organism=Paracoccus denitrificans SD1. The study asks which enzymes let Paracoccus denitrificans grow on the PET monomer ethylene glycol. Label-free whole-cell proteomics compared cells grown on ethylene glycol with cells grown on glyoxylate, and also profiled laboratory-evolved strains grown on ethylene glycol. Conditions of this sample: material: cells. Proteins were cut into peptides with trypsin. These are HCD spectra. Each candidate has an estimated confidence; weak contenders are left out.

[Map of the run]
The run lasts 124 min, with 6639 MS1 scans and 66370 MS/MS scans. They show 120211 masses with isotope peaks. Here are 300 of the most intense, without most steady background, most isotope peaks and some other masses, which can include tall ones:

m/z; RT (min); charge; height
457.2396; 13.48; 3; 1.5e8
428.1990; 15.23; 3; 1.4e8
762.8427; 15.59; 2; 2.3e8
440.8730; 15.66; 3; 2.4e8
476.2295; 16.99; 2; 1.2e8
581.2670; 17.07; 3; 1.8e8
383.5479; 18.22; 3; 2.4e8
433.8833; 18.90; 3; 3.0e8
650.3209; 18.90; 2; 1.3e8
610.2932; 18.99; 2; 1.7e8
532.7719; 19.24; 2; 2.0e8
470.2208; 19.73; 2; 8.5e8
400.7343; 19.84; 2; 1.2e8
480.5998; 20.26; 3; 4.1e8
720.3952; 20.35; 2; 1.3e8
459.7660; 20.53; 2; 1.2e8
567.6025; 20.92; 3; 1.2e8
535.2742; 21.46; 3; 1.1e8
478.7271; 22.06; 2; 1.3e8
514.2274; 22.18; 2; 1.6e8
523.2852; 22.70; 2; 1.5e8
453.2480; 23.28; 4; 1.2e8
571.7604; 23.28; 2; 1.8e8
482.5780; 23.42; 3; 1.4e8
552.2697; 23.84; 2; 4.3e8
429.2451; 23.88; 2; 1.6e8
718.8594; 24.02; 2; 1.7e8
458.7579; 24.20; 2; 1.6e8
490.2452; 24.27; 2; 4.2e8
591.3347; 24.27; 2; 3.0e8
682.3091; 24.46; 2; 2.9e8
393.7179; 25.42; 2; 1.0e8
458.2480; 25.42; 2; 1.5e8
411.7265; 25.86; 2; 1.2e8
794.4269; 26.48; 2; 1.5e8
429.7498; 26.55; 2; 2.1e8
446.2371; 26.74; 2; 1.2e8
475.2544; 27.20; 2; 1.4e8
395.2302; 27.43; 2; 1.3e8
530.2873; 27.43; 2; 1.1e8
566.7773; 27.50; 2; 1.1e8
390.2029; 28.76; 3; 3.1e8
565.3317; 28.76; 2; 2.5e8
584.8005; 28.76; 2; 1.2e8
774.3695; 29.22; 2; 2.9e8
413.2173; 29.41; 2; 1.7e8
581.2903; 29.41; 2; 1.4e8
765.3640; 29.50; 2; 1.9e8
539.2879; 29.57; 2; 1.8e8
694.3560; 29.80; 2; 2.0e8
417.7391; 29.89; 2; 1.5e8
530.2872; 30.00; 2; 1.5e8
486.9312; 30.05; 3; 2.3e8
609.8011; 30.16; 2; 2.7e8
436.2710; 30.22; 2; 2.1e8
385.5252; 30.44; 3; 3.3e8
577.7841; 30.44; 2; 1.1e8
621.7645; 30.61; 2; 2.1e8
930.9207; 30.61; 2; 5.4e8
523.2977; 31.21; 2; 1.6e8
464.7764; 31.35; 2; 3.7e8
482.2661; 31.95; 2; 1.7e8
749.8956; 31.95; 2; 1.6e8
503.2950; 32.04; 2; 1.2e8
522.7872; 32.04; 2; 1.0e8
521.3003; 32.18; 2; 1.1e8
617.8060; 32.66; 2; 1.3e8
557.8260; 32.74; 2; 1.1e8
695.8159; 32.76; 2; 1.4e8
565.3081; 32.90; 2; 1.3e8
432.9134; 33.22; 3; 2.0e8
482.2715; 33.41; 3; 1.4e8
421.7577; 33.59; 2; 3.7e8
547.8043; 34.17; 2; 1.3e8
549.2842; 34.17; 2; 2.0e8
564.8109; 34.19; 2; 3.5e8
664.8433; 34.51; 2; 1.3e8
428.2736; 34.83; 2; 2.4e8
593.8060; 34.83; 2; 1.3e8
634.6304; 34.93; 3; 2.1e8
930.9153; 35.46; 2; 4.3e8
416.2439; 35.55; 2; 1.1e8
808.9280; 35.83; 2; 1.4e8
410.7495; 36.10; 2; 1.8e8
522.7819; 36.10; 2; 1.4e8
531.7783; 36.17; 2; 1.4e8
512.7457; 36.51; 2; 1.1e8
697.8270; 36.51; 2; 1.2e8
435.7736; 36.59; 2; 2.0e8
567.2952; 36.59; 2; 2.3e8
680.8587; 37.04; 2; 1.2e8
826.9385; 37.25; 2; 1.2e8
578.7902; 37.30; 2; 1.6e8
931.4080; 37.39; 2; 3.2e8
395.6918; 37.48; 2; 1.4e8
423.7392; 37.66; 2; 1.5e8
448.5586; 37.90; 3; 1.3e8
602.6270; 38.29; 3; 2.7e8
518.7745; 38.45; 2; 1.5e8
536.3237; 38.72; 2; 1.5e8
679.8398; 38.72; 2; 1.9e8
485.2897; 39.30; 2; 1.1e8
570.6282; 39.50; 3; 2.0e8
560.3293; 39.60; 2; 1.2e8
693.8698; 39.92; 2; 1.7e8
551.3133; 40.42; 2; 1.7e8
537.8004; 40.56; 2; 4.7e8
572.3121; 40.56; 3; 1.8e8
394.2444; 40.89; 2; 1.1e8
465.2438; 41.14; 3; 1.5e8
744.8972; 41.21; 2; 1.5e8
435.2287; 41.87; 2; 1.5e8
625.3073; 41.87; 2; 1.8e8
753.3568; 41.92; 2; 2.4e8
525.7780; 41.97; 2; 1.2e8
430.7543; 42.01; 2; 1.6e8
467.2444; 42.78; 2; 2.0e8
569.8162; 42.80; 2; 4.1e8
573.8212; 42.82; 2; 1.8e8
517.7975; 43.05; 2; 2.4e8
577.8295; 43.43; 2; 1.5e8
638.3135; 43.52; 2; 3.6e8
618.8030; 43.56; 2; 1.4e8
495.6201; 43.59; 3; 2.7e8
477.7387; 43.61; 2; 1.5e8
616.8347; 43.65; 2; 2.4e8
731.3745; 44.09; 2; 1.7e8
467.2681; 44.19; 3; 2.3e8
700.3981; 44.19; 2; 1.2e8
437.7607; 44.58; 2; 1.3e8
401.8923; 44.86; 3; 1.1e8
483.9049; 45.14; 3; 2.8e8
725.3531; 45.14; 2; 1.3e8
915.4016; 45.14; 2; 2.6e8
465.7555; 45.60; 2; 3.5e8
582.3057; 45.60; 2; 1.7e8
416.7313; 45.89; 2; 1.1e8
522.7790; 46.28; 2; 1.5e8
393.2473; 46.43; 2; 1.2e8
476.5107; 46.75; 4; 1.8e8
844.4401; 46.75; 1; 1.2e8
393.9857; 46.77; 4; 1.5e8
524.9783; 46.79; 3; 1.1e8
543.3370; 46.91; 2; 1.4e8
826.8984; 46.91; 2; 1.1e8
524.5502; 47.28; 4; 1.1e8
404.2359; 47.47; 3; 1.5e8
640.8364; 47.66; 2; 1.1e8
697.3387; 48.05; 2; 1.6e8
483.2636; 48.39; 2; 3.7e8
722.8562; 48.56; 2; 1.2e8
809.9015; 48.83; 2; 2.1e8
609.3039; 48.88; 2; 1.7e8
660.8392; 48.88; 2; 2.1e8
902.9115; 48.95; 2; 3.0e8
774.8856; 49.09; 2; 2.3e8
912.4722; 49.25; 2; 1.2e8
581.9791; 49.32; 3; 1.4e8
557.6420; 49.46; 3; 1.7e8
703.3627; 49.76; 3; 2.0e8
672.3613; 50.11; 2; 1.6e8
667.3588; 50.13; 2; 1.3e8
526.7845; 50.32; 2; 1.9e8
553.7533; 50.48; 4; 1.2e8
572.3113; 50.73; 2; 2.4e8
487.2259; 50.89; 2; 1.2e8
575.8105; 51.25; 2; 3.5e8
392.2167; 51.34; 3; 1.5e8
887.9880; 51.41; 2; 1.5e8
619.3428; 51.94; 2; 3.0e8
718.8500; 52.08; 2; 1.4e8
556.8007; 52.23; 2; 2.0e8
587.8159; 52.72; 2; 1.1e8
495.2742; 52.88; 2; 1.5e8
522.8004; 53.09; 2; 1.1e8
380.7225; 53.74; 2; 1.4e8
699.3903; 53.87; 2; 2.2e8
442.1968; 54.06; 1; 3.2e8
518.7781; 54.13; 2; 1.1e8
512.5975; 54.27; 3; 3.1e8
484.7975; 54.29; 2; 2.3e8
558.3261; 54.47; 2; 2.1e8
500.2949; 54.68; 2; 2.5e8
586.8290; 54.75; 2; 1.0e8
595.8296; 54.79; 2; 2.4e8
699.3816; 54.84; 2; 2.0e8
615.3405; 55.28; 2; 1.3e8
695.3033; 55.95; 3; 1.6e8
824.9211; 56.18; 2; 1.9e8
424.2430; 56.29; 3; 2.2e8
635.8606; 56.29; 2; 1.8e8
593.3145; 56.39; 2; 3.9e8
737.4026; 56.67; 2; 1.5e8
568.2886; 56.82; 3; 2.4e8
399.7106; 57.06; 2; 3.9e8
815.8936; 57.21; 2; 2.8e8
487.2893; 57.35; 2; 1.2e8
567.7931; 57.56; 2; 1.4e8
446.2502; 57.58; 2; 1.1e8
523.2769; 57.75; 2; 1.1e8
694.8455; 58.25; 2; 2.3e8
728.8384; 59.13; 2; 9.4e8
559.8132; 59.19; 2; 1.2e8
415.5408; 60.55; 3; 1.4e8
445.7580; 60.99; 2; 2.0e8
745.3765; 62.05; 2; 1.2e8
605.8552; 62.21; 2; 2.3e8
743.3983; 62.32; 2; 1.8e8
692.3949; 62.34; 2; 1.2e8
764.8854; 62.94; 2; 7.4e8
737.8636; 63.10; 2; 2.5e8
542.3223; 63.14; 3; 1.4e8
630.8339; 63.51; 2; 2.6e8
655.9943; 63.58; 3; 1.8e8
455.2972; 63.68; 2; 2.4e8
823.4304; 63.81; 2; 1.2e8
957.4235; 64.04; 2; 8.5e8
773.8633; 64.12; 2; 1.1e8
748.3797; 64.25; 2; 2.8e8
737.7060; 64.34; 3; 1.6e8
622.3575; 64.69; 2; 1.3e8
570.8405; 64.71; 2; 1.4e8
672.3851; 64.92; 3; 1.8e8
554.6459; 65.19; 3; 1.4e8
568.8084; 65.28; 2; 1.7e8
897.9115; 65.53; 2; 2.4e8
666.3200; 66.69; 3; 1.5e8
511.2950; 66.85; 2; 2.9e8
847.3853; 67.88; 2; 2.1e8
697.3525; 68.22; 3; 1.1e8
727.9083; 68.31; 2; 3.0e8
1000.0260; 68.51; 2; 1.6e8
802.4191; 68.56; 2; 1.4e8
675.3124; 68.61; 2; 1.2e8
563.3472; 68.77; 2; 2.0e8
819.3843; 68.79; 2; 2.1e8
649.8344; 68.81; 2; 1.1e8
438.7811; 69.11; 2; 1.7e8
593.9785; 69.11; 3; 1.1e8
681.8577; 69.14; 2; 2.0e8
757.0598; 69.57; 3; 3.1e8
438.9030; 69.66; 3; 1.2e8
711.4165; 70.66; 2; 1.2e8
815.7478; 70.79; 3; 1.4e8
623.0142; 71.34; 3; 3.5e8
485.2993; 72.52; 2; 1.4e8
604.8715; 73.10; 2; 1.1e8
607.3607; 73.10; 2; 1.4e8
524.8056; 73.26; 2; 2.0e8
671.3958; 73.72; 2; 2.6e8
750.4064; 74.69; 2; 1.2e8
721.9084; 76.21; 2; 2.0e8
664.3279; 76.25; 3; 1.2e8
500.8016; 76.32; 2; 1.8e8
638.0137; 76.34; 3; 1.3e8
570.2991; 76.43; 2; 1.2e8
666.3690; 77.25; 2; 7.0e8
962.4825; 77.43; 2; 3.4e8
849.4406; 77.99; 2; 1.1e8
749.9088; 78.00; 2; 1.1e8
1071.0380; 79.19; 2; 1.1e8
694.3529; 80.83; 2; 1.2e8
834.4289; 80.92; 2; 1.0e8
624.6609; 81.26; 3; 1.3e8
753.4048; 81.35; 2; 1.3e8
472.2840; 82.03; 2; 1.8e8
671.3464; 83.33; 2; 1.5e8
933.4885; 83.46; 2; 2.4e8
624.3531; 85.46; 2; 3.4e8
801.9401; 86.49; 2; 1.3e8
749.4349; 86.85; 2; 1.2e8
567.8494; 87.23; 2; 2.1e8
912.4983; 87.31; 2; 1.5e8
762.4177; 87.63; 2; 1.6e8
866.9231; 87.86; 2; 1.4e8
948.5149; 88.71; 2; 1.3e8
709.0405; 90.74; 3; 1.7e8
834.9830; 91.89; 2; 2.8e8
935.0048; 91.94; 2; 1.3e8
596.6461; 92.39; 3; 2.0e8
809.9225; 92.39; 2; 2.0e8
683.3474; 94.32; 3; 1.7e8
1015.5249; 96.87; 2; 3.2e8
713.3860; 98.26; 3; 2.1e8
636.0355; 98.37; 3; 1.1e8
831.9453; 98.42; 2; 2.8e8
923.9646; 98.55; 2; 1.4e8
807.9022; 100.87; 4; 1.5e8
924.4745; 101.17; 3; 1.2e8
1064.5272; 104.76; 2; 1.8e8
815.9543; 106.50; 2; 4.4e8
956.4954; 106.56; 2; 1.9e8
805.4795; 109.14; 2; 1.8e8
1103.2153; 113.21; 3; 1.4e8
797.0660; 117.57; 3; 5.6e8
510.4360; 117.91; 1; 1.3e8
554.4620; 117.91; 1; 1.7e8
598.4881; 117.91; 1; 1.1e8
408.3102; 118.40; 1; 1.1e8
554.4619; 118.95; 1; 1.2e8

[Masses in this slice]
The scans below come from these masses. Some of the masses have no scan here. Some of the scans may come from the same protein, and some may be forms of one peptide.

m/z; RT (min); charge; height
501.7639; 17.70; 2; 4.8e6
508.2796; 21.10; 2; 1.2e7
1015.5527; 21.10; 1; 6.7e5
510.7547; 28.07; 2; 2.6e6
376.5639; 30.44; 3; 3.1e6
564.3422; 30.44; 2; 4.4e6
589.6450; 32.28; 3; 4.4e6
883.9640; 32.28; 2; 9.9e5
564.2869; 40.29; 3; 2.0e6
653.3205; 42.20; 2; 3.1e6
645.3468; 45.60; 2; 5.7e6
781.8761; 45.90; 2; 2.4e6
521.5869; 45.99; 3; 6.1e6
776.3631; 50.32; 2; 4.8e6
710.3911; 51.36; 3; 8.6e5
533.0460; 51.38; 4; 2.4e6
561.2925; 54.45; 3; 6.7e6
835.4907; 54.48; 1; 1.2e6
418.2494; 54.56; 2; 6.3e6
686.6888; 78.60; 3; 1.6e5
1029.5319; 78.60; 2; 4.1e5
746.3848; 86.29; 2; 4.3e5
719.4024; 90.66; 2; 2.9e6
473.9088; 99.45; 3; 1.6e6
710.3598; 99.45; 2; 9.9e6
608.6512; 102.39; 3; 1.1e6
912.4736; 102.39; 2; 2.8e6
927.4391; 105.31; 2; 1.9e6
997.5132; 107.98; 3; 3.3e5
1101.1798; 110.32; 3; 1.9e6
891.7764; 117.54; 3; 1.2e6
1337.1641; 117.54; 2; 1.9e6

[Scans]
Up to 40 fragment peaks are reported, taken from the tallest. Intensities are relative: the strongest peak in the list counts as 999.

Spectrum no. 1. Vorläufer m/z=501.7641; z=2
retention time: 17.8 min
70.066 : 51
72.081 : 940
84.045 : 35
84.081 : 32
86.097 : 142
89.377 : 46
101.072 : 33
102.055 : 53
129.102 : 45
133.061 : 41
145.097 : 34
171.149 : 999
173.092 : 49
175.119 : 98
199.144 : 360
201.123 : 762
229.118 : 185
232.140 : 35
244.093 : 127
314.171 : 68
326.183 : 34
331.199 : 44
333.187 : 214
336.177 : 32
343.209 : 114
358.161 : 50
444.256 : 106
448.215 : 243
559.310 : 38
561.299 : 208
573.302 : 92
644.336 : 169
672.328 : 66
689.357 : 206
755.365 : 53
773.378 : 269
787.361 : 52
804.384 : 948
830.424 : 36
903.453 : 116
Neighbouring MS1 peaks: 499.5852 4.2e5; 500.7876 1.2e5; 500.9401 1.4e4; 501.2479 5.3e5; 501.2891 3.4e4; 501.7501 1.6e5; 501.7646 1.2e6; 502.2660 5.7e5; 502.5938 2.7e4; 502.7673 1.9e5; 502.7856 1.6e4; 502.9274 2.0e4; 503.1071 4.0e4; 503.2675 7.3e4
Labelled peaks: y1 at 175.12, y2 at 232.14, y3 at 333.19, y4 at 448.22, y5 at 561.30, y6 at 689.36, y7 at 804.38, y8 at 903.45, b2 at 199.14, b3 at 314.17, y6-NH3 at 672.33, y6-H2O²⁺ at 336.18, y7-NH3 at 787.36, a2 at 171.15, int(DQ) at 244.09, imm V at 72.08, imm Q-NH3 at 84.05, imm L/I at 86.10, imm Q at 101.07
Interpretation: VVDQIDTGR (99%)
Further peaks fit a co-eluting peptide: DIEAETPAR (2+, m/z 501.25): b2 at 229.12, y3 at 343.21, b3 at 358.16, y4 at 444.26, y5 at 573.30, y6 at 644.34, y7 at 773.38

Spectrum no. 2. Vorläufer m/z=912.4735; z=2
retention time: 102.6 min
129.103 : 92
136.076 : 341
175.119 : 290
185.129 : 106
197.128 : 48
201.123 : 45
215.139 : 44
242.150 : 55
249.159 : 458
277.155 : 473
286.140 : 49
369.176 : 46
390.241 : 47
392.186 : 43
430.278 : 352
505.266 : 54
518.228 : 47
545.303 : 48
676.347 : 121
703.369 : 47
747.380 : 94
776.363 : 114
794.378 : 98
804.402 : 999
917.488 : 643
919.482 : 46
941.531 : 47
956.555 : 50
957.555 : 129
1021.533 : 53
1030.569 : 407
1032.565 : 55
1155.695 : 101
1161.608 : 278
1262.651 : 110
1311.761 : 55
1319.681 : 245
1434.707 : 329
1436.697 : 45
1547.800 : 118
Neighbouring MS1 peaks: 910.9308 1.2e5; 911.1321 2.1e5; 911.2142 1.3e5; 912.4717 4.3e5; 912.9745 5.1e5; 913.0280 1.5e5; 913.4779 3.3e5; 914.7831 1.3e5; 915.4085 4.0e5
Labelled peaks: y1 at 175.12, y4 at 430.28, y5 at 545.30, y6 at 676.35, y7 at 747.38, y8 at 804.40, y9 at 917.49, y10 at 1030.57, y11 at 1161.61, y12 at 1262.65, y13 at 1319.68, y14 at 1434.71, y15 at 1547.80, b2 at 277.16, b3 at 390.24, b4 at 505.27, b7 at 794.38, b7-H2O at 776.36, a2 at 249.16, int(IGA) at 242.15, int(LDG) at 286.14, imm Y at 136.08
Interpretation: LYLDGTMLIGAMDGVVR (99%)

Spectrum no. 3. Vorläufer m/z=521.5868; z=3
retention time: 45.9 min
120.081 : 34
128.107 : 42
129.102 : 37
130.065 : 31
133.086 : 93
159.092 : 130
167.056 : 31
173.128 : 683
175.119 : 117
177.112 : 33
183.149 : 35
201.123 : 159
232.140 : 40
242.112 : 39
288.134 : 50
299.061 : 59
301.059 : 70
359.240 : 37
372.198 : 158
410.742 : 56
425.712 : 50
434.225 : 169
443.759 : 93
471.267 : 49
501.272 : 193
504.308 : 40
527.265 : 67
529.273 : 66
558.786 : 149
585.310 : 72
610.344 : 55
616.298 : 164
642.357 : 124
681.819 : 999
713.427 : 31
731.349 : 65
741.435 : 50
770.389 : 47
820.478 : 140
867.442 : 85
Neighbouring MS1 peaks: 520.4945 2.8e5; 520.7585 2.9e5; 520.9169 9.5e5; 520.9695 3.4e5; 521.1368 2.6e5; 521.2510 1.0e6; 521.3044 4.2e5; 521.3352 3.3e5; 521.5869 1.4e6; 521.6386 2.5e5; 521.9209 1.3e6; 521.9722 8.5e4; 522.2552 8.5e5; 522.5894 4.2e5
Labelled peaks: y1 at 175.12, y3 at 359.24, y7²⁺ at 443.76, y8²⁺ at 501.27, y9²⁺ at 558.79, y10²⁺ at 616.30, y11²⁺ at 681.82, y12²⁺ at 731.35, b2 at 201.12, a2 at 173.13
Interpretation: TVMDDDRLEEAIR (99%)

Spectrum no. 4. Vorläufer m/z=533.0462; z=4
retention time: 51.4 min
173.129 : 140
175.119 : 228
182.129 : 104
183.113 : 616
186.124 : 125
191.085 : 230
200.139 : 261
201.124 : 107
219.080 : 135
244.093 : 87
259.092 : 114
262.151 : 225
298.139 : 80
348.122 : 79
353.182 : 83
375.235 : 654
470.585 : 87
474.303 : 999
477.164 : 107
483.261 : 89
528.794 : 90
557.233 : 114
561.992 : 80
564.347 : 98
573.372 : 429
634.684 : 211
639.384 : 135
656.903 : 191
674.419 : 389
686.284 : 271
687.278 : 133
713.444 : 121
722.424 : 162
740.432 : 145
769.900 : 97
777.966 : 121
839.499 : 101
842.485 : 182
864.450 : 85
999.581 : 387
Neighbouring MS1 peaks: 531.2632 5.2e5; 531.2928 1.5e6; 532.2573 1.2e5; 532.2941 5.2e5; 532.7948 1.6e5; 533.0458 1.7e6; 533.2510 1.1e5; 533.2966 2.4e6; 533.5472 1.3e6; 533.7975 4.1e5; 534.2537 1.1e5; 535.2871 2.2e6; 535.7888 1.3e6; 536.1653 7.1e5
Labelled peaks: y1 at 175.12, y2 at 262.15, y3 at 375.24, y4 at 474.30, y5 at 573.37, y6 at 674.42, y9 at 999.58, y10²⁺ at 564.35, y12²⁺ at 656.90, y13²⁺ at 713.44, y14²⁺ at 777.97, y15²⁺ at 842.49, y15³⁺ at 561.99, y17³⁺ at 634.68, b3-NH3 at 298.14, b5-H2O at 557.23, b6-H2O at 686.28, b14-H2O²⁺ at 769.90, a2 at 200.14, precursor-NH3⁴⁺ at 528.79, int(VT-CO) at 173.13, int(VT-H2O) at 183.11, int(GK) at 186.12, int(SM-CO) at 191.09, int(VT) at 201.12, int(SM) at 219.08, int(EE) at 259.09, int(SME) at 348.12, int(SMEE) at 477.16
Interpretation: QVSMEEIGKKPEVTVVISR (99%)

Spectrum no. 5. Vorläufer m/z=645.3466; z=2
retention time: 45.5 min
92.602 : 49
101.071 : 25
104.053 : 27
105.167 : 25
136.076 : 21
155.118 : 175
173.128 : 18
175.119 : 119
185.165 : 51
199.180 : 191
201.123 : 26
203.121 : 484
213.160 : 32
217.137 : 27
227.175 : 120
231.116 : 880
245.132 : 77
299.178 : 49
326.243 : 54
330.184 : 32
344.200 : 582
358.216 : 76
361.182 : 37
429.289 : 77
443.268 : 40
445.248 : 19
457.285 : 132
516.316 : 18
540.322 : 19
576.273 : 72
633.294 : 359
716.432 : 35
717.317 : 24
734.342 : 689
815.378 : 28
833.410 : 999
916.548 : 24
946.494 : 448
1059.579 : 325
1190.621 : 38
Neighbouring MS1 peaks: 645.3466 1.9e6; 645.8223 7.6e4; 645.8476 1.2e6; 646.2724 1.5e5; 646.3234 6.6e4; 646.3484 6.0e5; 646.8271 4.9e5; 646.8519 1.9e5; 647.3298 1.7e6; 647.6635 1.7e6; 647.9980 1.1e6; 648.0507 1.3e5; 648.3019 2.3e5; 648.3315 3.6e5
Labelled peaks: y1 at 175.12, y3 at 361.18, y5 at 576.27, y6 at 633.29, y7 at 734.34, y8 at 833.41, y9 at 946.49, y10 at 1059.58, y11 at 1190.62, b2 at 231.12, b3 at 344.20, b4 at 457.29, y7-NH3 at 717.32, a2 at 203.12, a4 at 429.29, int(VT-CO) at 173.13, int(IV-CO) at 185.17, int(LI-CO) at 199.18, int(VT) at 201.12, int(IV) at 213.16, int(ML-CO) at 217.14, int(LI) at 227.18, int(ML) at 245.13, int(LIV) at 326.24, int(MLI) at 358.22, imm Q at 101.07, imm M at 104.05
Interpretation: VMLIVTGSQGER (99%)

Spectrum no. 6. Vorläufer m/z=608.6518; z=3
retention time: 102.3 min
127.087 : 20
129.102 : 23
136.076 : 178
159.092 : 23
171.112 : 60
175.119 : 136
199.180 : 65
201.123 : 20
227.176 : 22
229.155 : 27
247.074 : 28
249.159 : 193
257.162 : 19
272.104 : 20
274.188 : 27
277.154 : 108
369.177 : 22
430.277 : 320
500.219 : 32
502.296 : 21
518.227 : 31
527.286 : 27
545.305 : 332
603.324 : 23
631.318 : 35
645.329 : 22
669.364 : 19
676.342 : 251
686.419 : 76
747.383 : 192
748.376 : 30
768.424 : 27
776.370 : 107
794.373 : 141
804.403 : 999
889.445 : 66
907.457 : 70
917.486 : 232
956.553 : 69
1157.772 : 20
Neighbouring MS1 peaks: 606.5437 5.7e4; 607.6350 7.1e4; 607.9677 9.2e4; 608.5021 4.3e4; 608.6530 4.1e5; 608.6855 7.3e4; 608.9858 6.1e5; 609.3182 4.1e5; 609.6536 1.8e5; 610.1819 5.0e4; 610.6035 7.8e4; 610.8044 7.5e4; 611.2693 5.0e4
Same neutral mass as scan 2, in a different charge state and at about the same time. Recurring here: that scan's b7, y1, y4, y5, y6, y7, y8 and y9.
Labelled peaks: y1 at 175.12, y2 at 274.19, y4 at 430.28, y5 at 545.31, y6 at 676.34, y7 at 747.38, y8 at 804.40, y9 at 917.49, b2 at 277.15, b7 at 794.37, b8 at 907.46, y2-NH3 at 257.16, b6-H2O at 645.33, b7-H2O at 776.37, b8-H2O at 889.45, a2 at 249.16, int(IG) at 171.11, int(LI-CO) at 199.18, int(LI) at 227.18, int(MD) at 247.07, imm Y at 136.08
Interpretation: LYLDGTMLIGAMDGVVR (99%)

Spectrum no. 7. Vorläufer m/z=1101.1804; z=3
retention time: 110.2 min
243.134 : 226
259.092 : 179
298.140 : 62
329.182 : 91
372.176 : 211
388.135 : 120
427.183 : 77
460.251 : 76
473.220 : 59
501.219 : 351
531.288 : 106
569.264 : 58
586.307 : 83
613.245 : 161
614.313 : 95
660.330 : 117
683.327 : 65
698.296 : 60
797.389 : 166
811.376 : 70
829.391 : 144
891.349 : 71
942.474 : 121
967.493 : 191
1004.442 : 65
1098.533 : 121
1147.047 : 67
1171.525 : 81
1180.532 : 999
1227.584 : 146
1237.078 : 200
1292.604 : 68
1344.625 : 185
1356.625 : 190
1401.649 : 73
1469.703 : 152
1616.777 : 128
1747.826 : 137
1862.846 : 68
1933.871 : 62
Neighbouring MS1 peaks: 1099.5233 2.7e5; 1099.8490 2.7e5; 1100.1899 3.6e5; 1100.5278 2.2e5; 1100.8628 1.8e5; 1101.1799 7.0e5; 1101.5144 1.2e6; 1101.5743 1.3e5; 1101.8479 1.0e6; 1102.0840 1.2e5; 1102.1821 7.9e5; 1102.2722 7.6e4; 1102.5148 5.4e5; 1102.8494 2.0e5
Labelled peaks: y4 at 460.25, y5 at 531.29, y6 at 660.33, y7 at 797.39, y9 at 967.49, y10 at 1098.53, y11 at 1227.58, y12 at 1356.63, y13 at 1469.70, y14 at 1616.78, y15 at 1747.83, y16 at 1862.85, y17 at 1933.87, y21²⁺ at 1180.53, y22²⁺ at 1237.08, y24²⁺ at 1344.63, b2 at 243.13, b3 at 372.18, b4 at 501.22, b5 at 614.31, b7 at 829.39, b8 at 942.47, y21-H2O²⁺ at 1171.53, y23-NH3²⁺ at 1292.60, b6-H2O at 683.33, b7-H2O at 811.38, a4 at 473.22, a5 at 586.31, int(EE) at 259.09, int(PAE) at 298.14, int(ISQ) at 329.18, int(EEE) at 388.14, int(PAEE) at 427.18, int(PAEEAD) at 613.25
Interpretation: IEEEISQLPAEEADMFLEEMGLHEAGLDR (99%)

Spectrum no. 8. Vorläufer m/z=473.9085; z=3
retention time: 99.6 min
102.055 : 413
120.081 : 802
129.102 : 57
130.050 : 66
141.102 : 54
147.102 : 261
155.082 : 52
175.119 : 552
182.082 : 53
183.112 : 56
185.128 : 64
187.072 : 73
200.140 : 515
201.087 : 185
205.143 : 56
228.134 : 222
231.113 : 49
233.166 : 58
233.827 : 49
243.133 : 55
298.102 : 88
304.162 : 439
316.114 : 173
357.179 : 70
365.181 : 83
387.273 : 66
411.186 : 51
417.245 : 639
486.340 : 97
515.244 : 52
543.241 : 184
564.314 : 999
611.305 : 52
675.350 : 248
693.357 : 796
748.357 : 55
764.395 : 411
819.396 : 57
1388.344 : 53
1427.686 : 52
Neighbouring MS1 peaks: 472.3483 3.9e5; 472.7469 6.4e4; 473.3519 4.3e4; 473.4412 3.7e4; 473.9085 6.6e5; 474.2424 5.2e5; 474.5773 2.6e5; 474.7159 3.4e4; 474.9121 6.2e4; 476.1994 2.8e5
Labelled peaks: y1 at 175.12, y2 at 304.16, y3 at 417.25, y4 at 564.31, y5 at 693.36, y6 at 764.40, b2 at 228.13, b3 at 357.18, b5 at 543.24, y5-H2O at 675.35, a2 at 200.14, a5 at 515.24, int(LA) at 185.13, int(EG) at 187.07, int(AE) at 201.09, int(IE) at 243.13, int(EGE-H2O) at 298.10, int(EGE) at 316.11, imm E at 102.06, imm F at 120.08
Interpretation: NIEGELAEFLER (99%)

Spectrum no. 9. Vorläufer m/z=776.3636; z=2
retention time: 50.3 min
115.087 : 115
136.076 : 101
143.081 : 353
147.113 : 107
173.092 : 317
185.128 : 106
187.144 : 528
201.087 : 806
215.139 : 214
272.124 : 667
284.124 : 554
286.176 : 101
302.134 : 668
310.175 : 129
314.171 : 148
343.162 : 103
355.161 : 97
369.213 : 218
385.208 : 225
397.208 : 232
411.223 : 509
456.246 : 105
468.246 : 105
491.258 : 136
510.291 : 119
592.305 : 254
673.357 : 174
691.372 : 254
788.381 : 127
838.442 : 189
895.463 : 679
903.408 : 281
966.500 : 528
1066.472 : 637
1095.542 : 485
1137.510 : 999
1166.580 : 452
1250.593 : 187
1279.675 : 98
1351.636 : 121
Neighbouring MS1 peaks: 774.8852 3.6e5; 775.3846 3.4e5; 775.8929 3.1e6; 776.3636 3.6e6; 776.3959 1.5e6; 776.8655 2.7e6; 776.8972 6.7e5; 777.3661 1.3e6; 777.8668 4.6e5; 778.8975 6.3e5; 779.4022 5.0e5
Labelled peaks: y1 at 147.11, y2 at 310.18, y3 at 411.22, y4 at 510.29, y5 at 673.36, y6 at 788.38, y7 at 903.41, y8 at 1066.47, y9 at 1137.51, y10 at 1250.59, y11 at 1351.64, b2 at 201.09, b3 at 302.13, b3-H2O at 284.12, b4-H2O at 397.21, b5-H2O at 468.25, a2 at 173.09, int(IA) at 185.13, int(TI-CO) at 187.14, int(TI) at 215.14, int(TIA) at 286.18, imm Y at 136.08
Interpretation: AETIAYDDYVTYK (99%)
Further peaks fit a co-eluting peptide: AAELAEAGFVTGASTR (2+, m/z 775.89): b2 at 143.08, b3 at 272.12, b4 at 385.21, b5 at 456.25, y5 at 491.26, y6 at 592.31, y7 at 691.37, y8 at 838.44, y9 at 895.46, y10 at 966.50, y11 at 1095.54, y12 at 1166.58

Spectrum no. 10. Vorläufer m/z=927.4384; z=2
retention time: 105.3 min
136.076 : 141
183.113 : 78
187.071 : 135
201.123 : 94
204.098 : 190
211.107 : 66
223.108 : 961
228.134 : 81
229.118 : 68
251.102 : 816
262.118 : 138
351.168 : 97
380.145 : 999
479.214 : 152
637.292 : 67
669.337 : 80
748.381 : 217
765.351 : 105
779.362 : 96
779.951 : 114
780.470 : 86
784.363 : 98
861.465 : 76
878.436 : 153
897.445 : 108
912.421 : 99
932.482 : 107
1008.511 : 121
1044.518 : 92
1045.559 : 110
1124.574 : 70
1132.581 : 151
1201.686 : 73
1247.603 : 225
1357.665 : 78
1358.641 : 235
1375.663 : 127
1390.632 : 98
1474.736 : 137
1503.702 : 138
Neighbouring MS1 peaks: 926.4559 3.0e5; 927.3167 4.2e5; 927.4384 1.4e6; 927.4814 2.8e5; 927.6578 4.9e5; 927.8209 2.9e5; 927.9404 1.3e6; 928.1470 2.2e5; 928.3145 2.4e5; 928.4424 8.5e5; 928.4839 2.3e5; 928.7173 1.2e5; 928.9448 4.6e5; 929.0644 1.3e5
Labelled peaks: y2 at 204.10, y3 at 351.17, y6 at 748.38, y7 at 861.47, y10 at 1132.58, y11 at 1247.60, y12 at 1375.66, y13 at 1474.74, b2 at 251.10, b3 at 380.15, b4 at 479.21, b12 at 1390.63, b13 at 1503.70, y2-NH3 at 187.07, y12-H2O at 1357.67, y12-NH3 at 1358.64, a2 at 223.11, int(EV-CO) at 201.12, int(EV-H2O) at 211.11, int(VQ) at 228.13, int(EV) at 229.12, int(FN) at 262.12, imm Y at 136.08
Interpretation: SYEVQDGDVLHFLFNA (99%)

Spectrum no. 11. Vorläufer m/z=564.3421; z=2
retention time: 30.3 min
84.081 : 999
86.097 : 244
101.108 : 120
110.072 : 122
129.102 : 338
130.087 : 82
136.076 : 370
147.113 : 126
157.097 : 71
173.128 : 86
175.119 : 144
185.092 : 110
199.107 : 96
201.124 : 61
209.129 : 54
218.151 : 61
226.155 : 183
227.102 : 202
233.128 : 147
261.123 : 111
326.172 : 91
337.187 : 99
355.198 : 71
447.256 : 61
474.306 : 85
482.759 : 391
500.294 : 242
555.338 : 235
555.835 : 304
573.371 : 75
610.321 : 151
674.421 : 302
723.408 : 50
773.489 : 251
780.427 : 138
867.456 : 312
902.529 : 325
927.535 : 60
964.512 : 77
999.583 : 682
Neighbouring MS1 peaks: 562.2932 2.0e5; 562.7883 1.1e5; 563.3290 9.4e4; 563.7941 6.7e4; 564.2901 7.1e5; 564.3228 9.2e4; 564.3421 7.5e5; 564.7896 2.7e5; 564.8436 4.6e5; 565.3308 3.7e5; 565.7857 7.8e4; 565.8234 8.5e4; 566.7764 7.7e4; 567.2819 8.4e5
Against scan 4, this peptide measures about 1001.49 Da lighter. The peaks in common include that scan's y1, y4, y5, y6 and y9.
Labelled peaks: y1 at 175.12, y4 at 474.31, y5 at 573.37, y6 at 674.42, y7 at 773.49, y8 at 902.53, y9 at 999.58, y9²⁺ at 500.29, b2 at 226.16, b3 at 355.20, b2-NH3 at 209.13, b3-H2O at 337.19, a1 at 101.11, precursor-H2O²⁺ at 555.34, precursor-NH3²⁺ at 555.84, int(VT-CO) at 173.13, int(PE-CO) at 199.11, int(VT) at 201.12, int(PE) at 227.10, int(PEV) at 326.17, imm K-NH3 at 84.08, imm L/I at 86.10
Interpretation: KPEVTVVISR (99%)
Further peaks fit a co-eluting peptide: YPSGIYSAAAK (2+, m/z 564.29): y1 at 147.11, y2 at 218.15, b2 at 261.12, y5 at 447.26, y6 at 610.32, y8 at 780.43, y9 at 867.46, y10 at 964.51

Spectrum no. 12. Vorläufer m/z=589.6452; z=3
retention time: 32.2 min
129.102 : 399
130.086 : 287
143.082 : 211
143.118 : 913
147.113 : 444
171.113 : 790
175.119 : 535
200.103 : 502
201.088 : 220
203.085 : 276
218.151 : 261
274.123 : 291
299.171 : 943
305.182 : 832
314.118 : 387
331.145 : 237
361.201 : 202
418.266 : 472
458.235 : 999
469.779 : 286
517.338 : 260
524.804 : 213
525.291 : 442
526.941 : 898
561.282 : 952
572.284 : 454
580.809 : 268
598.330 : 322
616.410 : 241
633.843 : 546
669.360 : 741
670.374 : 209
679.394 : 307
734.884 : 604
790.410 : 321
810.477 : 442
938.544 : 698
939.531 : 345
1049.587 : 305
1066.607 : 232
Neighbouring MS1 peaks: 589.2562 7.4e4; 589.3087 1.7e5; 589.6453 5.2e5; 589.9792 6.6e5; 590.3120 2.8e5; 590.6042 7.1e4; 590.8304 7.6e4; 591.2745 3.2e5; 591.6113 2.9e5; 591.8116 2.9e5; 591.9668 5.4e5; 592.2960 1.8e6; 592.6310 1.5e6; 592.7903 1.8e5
Labelled peaks: y1 at 147.11, y2 at 218.15, y3 at 305.18, y4 at 418.27, y5 at 517.34, y6 at 616.41, y8 at 810.48, y10 at 938.54, y10²⁺ at 469.78, y11 at 1066.61, y12²⁺ at 598.33, y13²⁺ at 633.84, y14²⁺ at 669.36, y15²⁺ at 734.88, b2 at 171.11, b3 at 299.17, b6 at 572.28, y1-H2O at 129.10, y1-NH3 at 130.09, y11-NH3 at 1049.59, y11-H2O²⁺ at 524.80, y11-NH3²⁺ at 525.29, y16-NH3²⁺ at 790.41, a2 at 143.12, int(AA) at 143.08, int(AQ) at 200.10, int(AE) at 201.09, int(MA) at 203.09, int(MAA) at 274.12, int(AQM) at 331.15
Interpretation: VAQMAAEQGAGHVVISAK (99%)

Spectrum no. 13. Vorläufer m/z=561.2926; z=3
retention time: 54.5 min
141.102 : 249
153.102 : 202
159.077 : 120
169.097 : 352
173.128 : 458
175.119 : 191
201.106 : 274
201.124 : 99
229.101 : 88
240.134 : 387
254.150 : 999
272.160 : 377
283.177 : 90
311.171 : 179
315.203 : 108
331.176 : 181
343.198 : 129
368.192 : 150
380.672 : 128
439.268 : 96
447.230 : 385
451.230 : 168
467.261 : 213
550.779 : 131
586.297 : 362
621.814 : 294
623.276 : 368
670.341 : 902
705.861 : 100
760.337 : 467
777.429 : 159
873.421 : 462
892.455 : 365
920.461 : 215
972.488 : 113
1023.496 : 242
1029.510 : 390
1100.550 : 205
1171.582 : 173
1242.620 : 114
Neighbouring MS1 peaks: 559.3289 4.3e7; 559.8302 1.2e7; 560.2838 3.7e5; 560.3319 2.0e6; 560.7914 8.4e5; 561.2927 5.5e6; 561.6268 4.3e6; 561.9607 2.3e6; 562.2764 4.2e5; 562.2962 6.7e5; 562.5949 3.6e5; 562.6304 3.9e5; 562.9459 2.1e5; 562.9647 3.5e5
Labelled peaks: y1 at 175.12, y3 at 451.23, y5 at 623.28, y6 at 760.34, y6²⁺ at 380.67, y7 at 873.42, y8 at 972.49, y9 at 1029.51, y10 at 1100.55, y10²⁺ at 550.78, y11 at 1171.58, y11²⁺ at 586.30, y12 at 1242.62, y12²⁺ at 621.81, y13²⁺ at 670.34, y14²⁺ at 705.86, b2 at 159.08, b3 at 272.16, b4 at 343.20, b3-H2O at 254.15, a4 at 315.20, int(AP-CO) at 141.10, int(AP) at 169.10, int(APA) at 240.13, int(APAA) at 311.17, int(PAAAG) at 368.19, int(PAAAGV) at 467.26
Interpretation: GTLAPAAAGVIHGDFER (99%)

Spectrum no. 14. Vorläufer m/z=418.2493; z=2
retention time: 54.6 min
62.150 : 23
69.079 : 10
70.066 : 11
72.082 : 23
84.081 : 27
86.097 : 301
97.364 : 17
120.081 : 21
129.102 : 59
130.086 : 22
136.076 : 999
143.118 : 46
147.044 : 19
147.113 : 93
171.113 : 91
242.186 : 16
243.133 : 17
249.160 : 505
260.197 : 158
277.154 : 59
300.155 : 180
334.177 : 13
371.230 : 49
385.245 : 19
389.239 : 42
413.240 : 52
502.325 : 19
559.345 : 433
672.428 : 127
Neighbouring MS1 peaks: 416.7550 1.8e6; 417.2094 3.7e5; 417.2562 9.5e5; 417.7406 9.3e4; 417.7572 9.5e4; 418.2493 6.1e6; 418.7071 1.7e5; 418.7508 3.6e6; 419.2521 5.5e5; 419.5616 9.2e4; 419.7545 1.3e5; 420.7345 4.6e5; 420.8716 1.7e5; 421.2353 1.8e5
Labelled peaks: y1 at 147.11, y2 at 260.20, y3 at 389.24, y4 at 502.33, y5 at 559.35, y6 at 672.43, b2 at 277.15, b3 at 334.18, y1-H2O at 129.10, y1-NH3 at 130.09, y2-H2O at 242.19, y3-H2O at 371.23, a2 at 249.16, int(LG-CO) at 143.12, int(LG) at 171.11, int(IE) at 243.13, int(GIE) at 300.16, int(LGIE) at 413.24, imm K-NH3 at 84.08, imm L/I at 86.10, imm Y at 136.08
Interpretation: YLGIELK (99%)

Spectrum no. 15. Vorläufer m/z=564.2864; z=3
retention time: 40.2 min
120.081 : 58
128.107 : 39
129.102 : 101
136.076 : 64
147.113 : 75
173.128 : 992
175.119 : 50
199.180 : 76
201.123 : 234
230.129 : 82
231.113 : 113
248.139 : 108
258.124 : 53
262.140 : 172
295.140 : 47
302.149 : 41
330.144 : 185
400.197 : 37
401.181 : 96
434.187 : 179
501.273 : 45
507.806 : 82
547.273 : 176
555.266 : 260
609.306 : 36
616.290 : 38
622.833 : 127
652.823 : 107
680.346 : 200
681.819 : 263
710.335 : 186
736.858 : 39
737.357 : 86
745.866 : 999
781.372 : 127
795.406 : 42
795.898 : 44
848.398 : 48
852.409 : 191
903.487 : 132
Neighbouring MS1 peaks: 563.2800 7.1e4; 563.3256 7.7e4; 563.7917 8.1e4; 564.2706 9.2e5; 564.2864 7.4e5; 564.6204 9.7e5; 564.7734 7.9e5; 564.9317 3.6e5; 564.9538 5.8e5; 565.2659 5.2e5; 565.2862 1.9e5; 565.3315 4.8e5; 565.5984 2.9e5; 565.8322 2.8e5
Against scan 3, the neutral mass is about 128.10 Da heavier. Recurring here: that scan's b2. Moved by the same mass, divided by the ion's charge: scan 3's y7²⁺ to 507.81 (y8²⁺ here), y9²⁺ to 622.83 (y10²⁺ here), y10²⁺ to 680.35 (y11²⁺ here), y11²⁺ to 745.87 (y12²⁺ here), y12²⁺ to 795.41 (y13²⁺ here).
Labelled peaks: y1 at 147.11, y8²⁺ at 507.81, y10²⁺ at 622.83, y11²⁺ at 680.35, y12²⁺ at 745.87, y13²⁺ at 795.41, b2 at 201.12, y1-H2O at 129.10, y12-H2O²⁺ at 736.86, y12-NH3²⁺ at 737.36, a2 at 173.13
Interpretation: TVMDDDRLEEAIRK (90%)

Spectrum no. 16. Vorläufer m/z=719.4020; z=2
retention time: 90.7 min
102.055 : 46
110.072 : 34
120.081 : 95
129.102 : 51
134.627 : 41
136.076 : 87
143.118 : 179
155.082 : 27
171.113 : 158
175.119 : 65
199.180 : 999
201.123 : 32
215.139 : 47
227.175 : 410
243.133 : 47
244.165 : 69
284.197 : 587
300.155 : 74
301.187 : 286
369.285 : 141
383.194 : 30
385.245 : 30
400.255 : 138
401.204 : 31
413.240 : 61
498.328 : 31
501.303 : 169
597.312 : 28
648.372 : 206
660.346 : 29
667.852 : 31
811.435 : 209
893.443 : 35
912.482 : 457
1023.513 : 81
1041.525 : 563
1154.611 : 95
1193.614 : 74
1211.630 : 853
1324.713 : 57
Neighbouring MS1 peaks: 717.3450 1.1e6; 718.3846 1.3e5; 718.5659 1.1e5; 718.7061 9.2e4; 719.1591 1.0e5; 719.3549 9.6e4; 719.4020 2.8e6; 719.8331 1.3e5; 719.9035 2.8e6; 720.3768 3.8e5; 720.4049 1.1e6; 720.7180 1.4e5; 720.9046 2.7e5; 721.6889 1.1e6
Labelled peaks: y2 at 244.17, y3 at 301.19, y4 at 400.26, y5 at 501.30, y6 at 648.37, y7 at 811.44, y8 at 912.48, y9 at 1041.53, y10 at 1154.61, y11 at 1211.63, y12 at 1324.71, b2 at 227.18, b3 at 284.20, y1-H2O at 129.10, y9-H2O at 1023.51, y11-H2O at 1193.61, y11-H2O²⁺ at 597.31, a2 at 199.18, int(LG-CO) at 143.12, int(GP) at 155.08, int(LG) at 171.11, int(TV) at 201.12, int(LE-CO) at 215.14, int(LE) at 243.13, int(GLE) at 300.16, int(GLET) at 401.20, int(LGLE) at 413.24, imm E at 102.06, imm F at 120.08, imm Y at 136.08
Interpretation: LLGLETYFTVGPK (99%)

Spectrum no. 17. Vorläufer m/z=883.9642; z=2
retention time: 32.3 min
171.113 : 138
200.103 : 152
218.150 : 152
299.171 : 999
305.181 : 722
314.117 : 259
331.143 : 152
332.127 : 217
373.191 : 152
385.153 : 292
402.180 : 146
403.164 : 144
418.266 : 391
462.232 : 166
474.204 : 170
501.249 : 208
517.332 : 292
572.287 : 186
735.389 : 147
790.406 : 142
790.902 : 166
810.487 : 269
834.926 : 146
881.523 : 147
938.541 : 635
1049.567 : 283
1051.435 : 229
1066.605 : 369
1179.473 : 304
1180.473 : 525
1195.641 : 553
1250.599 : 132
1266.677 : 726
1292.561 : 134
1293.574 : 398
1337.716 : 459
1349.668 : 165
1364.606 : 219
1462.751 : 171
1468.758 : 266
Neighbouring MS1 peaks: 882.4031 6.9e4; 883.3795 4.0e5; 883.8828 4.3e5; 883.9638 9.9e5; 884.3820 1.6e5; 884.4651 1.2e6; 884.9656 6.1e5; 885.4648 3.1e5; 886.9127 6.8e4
The same neutral mass as scan 12, in a different charge state and at about the same time. The peaks in common include that scan's b6, y2, y3, y4, y5, y8, y10 and y11.
Labelled peaks: y2 at 218.15, y3 at 305.18, y4 at 418.27, y5 at 517.33, y8 at 810.49, y9 at 881.52, y10 at 938.54, y11 at 1066.61, y12 at 1195.64, y13 at 1266.68, y14 at 1337.72, y15 at 1468.76, b2 at 171.11, b3 at 299.17, b5 at 501.25, b6 at 572.29, b13 at 1250.60, b14 at 1349.67, b15 at 1462.75, y11-NH3 at 1049.57, y16-NH3²⁺ at 790.41, int(AQ) at 200.10, int(AQM) at 331.14, int(AQMA) at 402.18, y16-NH3²⁺+i at 790.90
Interpretation: VAQMAAEQGAGHVVISAK (99%)
Further peaks fit a co-eluting peptide: EMAAAIEEDTQDGETR (2+, m/z 883.38): b3 at 332.13, b4 at 403.16, y4 at 462.23, b5 at 474.20, y10 at 1179.47, y11 at 1292.56

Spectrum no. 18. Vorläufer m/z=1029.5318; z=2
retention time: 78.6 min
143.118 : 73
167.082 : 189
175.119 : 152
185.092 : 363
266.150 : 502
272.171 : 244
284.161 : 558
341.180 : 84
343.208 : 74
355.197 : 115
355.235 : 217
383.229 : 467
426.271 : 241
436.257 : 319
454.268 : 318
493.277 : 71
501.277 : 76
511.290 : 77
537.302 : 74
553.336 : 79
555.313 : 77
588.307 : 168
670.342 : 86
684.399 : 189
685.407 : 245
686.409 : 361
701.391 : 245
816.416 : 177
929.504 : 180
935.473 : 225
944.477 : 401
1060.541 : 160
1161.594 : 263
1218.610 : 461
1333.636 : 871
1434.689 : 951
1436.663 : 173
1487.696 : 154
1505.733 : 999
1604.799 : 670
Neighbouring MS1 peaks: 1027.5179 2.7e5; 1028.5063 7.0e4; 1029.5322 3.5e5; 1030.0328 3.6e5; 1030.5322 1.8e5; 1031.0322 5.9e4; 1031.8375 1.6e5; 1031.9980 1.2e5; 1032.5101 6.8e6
Labelled peaks: y1 at 175.12, y2 at 272.17, y3 at 343.21, y5 at 501.28, y6 at 588.31, y7 at 701.39, y8 at 816.42, y9 at 929.50, y10 at 1060.54, y11 at 1161.59, y12 at 1218.61, y13 at 1333.64, y14 at 1434.69, y15 at 1505.73, y16 at 1604.80, y19²⁺ at 944.48, b4 at 355.20, b5 at 454.27, b6 at 553.34, y15-H2O at 1487.70, y19-H2O²⁺ at 935.47, b5-H2O at 436.26, a2 at 143.12, a5 at 426.27, int(PS-H2O) at 167.08, int(PS) at 185.09, int(PSV-H2O) at 266.15, int(PSV) at 284.16, int(PSVV) at 383.23, int(PSVVAT) at 555.31
Interpretation: GIPSVVATN[Deamidated]GTMLDLSGTAPR (99%)

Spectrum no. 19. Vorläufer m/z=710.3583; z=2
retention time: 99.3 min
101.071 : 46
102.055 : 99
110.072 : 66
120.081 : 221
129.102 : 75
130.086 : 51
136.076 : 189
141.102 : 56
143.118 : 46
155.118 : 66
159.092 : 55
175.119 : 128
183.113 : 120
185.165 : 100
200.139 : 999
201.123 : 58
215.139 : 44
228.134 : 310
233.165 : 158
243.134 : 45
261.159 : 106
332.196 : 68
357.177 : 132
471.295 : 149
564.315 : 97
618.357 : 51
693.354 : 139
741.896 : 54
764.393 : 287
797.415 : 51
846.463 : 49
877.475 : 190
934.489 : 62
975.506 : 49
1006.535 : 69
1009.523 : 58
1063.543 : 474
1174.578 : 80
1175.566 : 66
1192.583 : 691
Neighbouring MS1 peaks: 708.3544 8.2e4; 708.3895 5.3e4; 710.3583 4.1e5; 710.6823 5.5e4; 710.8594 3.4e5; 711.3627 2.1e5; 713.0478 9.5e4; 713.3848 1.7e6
The same neutral mass as scan 8, in a different charge state and at about the same time. Recurring here: that scan's b2, b3, y1, y4, y5 and y6.
Labelled peaks: y1 at 175.12, y4 at 564.32, y5 at 693.35, y6 at 764.39, y7 at 877.48, y9 at 1063.54, y10 at 1192.58, b2 at 228.13, b3 at 357.18, y10-H2O at 1174.58, y10-NH3 at 1175.57, a2 at 200.14, int(IE-CO) at 215.14, int(FL-CO) at 233.17, int(IE) at 243.13, int(FL) at 261.16, imm E at 102.06, imm F at 120.08
Interpretation: NIEGELAEFLER (99%)

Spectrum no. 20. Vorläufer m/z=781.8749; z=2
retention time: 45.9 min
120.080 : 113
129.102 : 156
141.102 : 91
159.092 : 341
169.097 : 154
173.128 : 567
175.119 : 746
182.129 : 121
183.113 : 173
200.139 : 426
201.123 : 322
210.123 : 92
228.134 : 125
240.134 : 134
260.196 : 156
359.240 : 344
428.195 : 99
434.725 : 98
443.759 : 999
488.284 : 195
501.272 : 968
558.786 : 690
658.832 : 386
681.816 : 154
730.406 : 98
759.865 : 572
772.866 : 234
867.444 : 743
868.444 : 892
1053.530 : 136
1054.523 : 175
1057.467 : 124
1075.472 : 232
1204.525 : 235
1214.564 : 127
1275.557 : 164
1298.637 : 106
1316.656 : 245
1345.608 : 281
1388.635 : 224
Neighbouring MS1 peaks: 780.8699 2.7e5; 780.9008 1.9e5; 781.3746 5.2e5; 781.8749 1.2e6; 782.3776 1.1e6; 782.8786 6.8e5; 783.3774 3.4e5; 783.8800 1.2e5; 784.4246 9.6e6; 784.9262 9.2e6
The same neutral mass as scan 3, at another charge and at about the same time. The peaks in common include scan 3's b2, y1, y3, y7²⁺, y8²⁺, y9²⁺ and y11²⁺.
Labelled peaks: y1 at 175.12, y3 at 359.24, y4 at 488.28, y6 at 730.41, y7²⁺ at 443.76, y8²⁺ at 501.27, y9²⁺ at 558.79, y11²⁺ at 681.82, b2 at 201.12, b9 at 1075.47, b10 at 1204.53, b11 at 1275.56, b12 at 1388.64, y10-NH3 at 1214.56, y11-NH3 at 1345.61, b2-H2O at 183.11, b9-H2O at 1057.47, a2 at 173.13, precursor-H2O²⁺ at 772.87
Interpretation: TVMDDDRLEEAIR (99%)

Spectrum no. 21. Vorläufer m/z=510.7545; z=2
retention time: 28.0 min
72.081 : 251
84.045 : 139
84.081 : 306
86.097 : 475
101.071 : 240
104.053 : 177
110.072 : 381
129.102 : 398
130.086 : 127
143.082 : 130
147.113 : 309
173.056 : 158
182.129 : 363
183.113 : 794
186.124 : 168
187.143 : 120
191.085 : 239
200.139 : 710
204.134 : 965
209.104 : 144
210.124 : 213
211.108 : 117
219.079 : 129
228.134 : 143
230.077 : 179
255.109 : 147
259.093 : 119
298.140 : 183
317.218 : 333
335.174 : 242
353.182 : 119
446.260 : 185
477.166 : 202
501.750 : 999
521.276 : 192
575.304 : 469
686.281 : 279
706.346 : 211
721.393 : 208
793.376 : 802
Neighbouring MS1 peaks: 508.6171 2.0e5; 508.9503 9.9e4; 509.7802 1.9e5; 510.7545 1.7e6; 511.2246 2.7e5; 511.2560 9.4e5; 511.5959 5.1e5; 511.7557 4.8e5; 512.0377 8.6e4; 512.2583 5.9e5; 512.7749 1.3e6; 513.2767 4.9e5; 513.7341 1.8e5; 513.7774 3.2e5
Labelled peaks: y1 at 147.11, y2 at 204.13, y3 at 317.22, y4 at 446.26, y5 at 575.30, y6 at 706.35, y7 at 793.38, b2 at 228.13, y1-H2O at 129.10, y1-NH3 at 130.09, y2-H2O at 186.12, b2-H2O at 210.12, b2-NH3 at 211.11, b3-NH3 at 298.14, b6-H2O at 686.28, a1 at 101.07, a2 at 200.14, precursor-H2O²⁺ at 501.75, int(SM-CO) at 191.09, int(SM) at 219.08, int(EE) at 259.09, int(SMEE) at 477.17, imm V at 72.08, imm E-H2O at 84.05, imm K-NH3 at 84.08, imm L/I at 86.10, imm M at 104.05
Interpretation: QVSMEEIGK (99%)

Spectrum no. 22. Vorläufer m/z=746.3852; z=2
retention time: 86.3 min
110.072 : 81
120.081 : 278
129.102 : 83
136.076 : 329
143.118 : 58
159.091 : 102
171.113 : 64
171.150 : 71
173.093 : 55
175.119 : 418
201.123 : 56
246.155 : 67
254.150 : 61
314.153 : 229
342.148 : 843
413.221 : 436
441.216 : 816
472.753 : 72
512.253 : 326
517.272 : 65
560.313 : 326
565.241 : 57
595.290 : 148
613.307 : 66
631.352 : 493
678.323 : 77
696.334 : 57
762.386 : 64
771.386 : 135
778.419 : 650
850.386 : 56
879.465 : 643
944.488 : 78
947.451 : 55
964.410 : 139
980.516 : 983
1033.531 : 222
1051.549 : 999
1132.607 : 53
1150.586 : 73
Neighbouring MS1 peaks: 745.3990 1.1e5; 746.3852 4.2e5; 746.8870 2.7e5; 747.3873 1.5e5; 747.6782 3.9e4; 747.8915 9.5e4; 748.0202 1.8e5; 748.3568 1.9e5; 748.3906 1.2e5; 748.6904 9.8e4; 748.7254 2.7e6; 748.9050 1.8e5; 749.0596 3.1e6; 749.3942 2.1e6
Labelled peaks: y1 at 175.12, y2 at 246.16, y5 at 560.31, y6 at 631.35, y7 at 778.42, y8 at 879.47, y9 at 980.52, y10 at 1051.55, b3 at 342.15, b4 at 441.22, b5 at 512.25, b6 at 613.31, y10-H2O at 1033.53, y10-H2O²⁺ at 517.27, y11-H2O at 1132.61, b6-H2O at 595.29, b7-H2O at 696.33, a3 at 314.15, a4 at 413.22, int(VA-CO) at 143.12, int(VA) at 171.11, int(AT) at 173.09, imm F at 120.08
Interpretation: [Gln->pyro-Glu]-QMVVATTFASNIAR (99%)

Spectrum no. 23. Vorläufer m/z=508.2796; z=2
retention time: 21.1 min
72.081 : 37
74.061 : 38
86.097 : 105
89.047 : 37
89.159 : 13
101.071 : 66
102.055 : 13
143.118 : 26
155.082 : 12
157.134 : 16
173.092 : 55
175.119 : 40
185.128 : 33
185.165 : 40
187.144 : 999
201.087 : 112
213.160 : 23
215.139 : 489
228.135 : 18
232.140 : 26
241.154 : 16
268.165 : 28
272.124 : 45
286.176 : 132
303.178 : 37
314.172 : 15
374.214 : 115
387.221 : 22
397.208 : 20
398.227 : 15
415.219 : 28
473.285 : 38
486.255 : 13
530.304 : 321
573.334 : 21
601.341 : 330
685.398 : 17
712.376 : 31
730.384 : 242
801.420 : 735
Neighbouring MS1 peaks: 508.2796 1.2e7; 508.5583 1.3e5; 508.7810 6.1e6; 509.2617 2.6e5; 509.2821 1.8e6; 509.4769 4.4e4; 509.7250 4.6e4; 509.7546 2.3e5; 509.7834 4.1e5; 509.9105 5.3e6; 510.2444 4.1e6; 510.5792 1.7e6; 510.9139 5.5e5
Labelled peaks: y1 at 175.12, y2 at 232.14, y3 at 303.18, y4 at 374.21, y5 at 473.29, y6 at 530.30, y7 at 601.34, y8 at 730.38, y9 at 801.42, b2 at 215.14, b3 at 286.18, b4 at 415.22, b5 at 486.26, y8-H2O at 712.38, b3-H2O at 268.17, b4-H2O at 397.21, a1 at 74.06, a2 at 187.14, a4 at 387.22, int(LA-CO) at 157.13, int(AE-CO) at 173.09, int(LA) at 185.13, int(AE) at 201.09, int(AGV) at 228.14, int(AEA) at 272.12, int(LAE) at 314.17, imm V at 72.08, imm L/I at 86.10, imm E at 102.06
Interpretation: TLAEAGVAAGR (99%)

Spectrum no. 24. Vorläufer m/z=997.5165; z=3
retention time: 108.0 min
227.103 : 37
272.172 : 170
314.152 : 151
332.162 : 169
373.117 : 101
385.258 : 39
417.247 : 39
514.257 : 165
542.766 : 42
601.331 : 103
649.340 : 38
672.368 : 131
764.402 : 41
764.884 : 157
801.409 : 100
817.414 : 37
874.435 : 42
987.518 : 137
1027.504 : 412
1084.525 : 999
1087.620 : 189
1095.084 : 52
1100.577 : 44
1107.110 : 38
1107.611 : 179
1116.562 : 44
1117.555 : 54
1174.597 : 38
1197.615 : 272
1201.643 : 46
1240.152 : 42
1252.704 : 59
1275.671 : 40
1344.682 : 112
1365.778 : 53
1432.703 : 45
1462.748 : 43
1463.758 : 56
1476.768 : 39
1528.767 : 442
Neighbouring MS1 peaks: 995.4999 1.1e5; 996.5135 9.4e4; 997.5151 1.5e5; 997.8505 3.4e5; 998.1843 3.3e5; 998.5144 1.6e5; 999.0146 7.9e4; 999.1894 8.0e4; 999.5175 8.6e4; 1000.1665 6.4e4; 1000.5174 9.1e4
Labelled peaks: y2 at 272.17, y3 at 385.26, y5 at 601.33, y6 at 672.37, y7 at 801.41, y9 at 1027.50, y9²⁺ at 514.26, y10 at 1084.53, y10²⁺ at 542.77, y11 at 1197.62, y12 at 1344.68, y14 at 1528.77, y14²⁺ at 764.88, b3 at 332.16, b8 at 817.41, b9 at 874.44, b10 at 987.52, b12 at 1201.64, b14 at 1462.75, b3-H2O at 314.15, int(PE) at 227.10, b14+i at 1463.76
Interpretation: MVTVGVETGILTNFPSFIGPEEASELPR (90%)

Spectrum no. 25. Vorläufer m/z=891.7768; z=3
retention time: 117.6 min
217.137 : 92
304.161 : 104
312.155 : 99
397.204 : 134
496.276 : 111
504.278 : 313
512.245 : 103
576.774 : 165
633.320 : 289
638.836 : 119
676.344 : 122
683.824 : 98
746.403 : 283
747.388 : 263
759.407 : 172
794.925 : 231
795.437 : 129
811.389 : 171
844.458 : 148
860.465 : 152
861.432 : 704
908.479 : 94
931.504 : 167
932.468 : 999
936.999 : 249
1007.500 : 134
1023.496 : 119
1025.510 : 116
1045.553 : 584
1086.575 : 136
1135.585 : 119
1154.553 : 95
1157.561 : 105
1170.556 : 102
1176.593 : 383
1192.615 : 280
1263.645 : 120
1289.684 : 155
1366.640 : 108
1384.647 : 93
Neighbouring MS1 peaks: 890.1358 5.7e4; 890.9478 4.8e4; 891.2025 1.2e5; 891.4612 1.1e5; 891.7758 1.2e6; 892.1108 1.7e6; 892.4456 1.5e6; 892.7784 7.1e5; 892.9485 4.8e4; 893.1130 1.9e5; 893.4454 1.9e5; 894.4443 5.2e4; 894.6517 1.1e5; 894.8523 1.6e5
Labelled peaks: y2 at 304.16, y4 at 504.28, y5 at 633.32, y6 at 746.40, y7 at 861.43, y8 at 932.47, y9 at 1045.55, y10 at 1176.59, y11 at 1289.68, b3 at 312.16, b5 at 496.28, b8 at 811.39, b10 at 1025.51, b11 at 1154.55, b13 at 1384.65, y18-NH3²⁺ at 1023.50, b10-H2O at 1007.50, b13-H2O at 1366.64
Interpretation: VDPIADAETIETELMIADLESIER (99%)

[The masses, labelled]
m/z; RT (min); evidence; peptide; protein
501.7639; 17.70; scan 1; VVDQIDTGR; Beta-lactamase domain protein (A1B476)
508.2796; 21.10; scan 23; TLAEAGVAAGR; Beta-lactamase domain protein (A1B476)
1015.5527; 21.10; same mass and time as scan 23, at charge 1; TLAEAGVAAGR; Beta-lactamase domain protein (A1B476)
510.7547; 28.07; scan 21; QVSMEEIGK; Beta-lactamase domain protein (A1B476)
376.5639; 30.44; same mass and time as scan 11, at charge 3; KPEVTVVISR; Beta-lactamase domain protein (A1B476)
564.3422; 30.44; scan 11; KPEVTVVISR; Beta-lactamase domain protein (A1B476)
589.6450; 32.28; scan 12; VAQMAAEQGAGHVVISAK; ychF
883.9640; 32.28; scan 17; VAQMAAEQGAGHVVISAK; ychF
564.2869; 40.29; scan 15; TVMDDDRLEEAIRK; Beta-lactamase domain protein (A1B476)
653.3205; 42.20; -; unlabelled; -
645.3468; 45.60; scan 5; VMLIVTGSQGER; Beta-lactamase domain protein (A1B476)
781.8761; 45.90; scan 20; TVMDDDRLEEAIR; Beta-lactamase domain protein (A1B476)
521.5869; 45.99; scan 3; TVMDDDRLEEAIR; Beta-lactamase domain protein (A1B476)
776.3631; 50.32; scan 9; AETIAYDDYVTYK; ychF
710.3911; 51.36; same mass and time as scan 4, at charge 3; QVSMEEIGKKPEVTVVISR; Beta-lactamase domain protein (A1B476)
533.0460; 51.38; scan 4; QVSMEEIGKKPEVTVVISR; Beta-lactamase domain protein (A1B476)
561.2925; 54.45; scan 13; GTLAPAAAGVIHGDFER; ychF
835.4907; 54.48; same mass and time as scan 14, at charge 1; YLGIELK; Beta-lactamase domain protein (A1B476)
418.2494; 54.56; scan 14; YLGIELK; Beta-lactamase domain protein (A1B476)
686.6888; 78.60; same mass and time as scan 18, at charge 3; GIPSVVATN[Deamidated]GTMLDLSGTAPR; Beta-lactamase domain protein (A1B476)
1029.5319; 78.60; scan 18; GIPSVVATN[Deamidated]GTMLDLSGTAPR; Beta-lactamase domain protein (A1B476)
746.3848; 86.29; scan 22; [Gln->pyro-Glu]-QMVVATTFASNIAR; Beta-lactamase domain protein (A1B476)
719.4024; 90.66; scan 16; LLGLETYFTVGPK; ychF
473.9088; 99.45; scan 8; NIEGELAEFLER; Beta-lactamase domain protein (A1B476)
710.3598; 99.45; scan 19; NIEGELAEFLER; Beta-lactamase domain protein (A1B476)
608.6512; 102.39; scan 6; LYLDGTMLIGAMDGVVR; Beta-lactamase domain protein (A1B476)
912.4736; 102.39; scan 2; LYLDGTMLIGAMDGVVR; Beta-lactamase domain protein (A1B476)
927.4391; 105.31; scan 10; SYEVQDGDVLHFLFNA; ychF
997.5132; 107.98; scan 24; MVTVGVETGILTNFPSFIGPEEASELPR; Beta-lactamase domain protein (A1B476)
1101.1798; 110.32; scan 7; IEEEISQLPAEEADMFLEEMGLHEAGLDR; ychF
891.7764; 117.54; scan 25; VDPIADAETIETELMIADLESIER; ychF
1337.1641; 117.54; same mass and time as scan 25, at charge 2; VDPIADAETIETELMIADLESIER; ychF

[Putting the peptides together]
- Scans 1, 2, 3, 4, 5, 6, 8, 11, 14, 15, 18, 19, 20, 21, 22, 23 and 24: 14 peptides of Beta-lactamase domain protein (Pden_2228, A1B476). These scans cover residues 228-241, 244-254, 266-293, 296-307, 319-325, 410-456, 503-514, 519-532 and 536-554 of its 558 residues.
- Scans 7, 9, 10, 12, 13, 16, 17 and 25: 7 peptides of Ribosome-binding ATPase YchF (ychF, A1AYV4). These scans cover residues 120-143, 224-270, 278-290, 300-316, 321-333 and 350-365 of its 365 residues.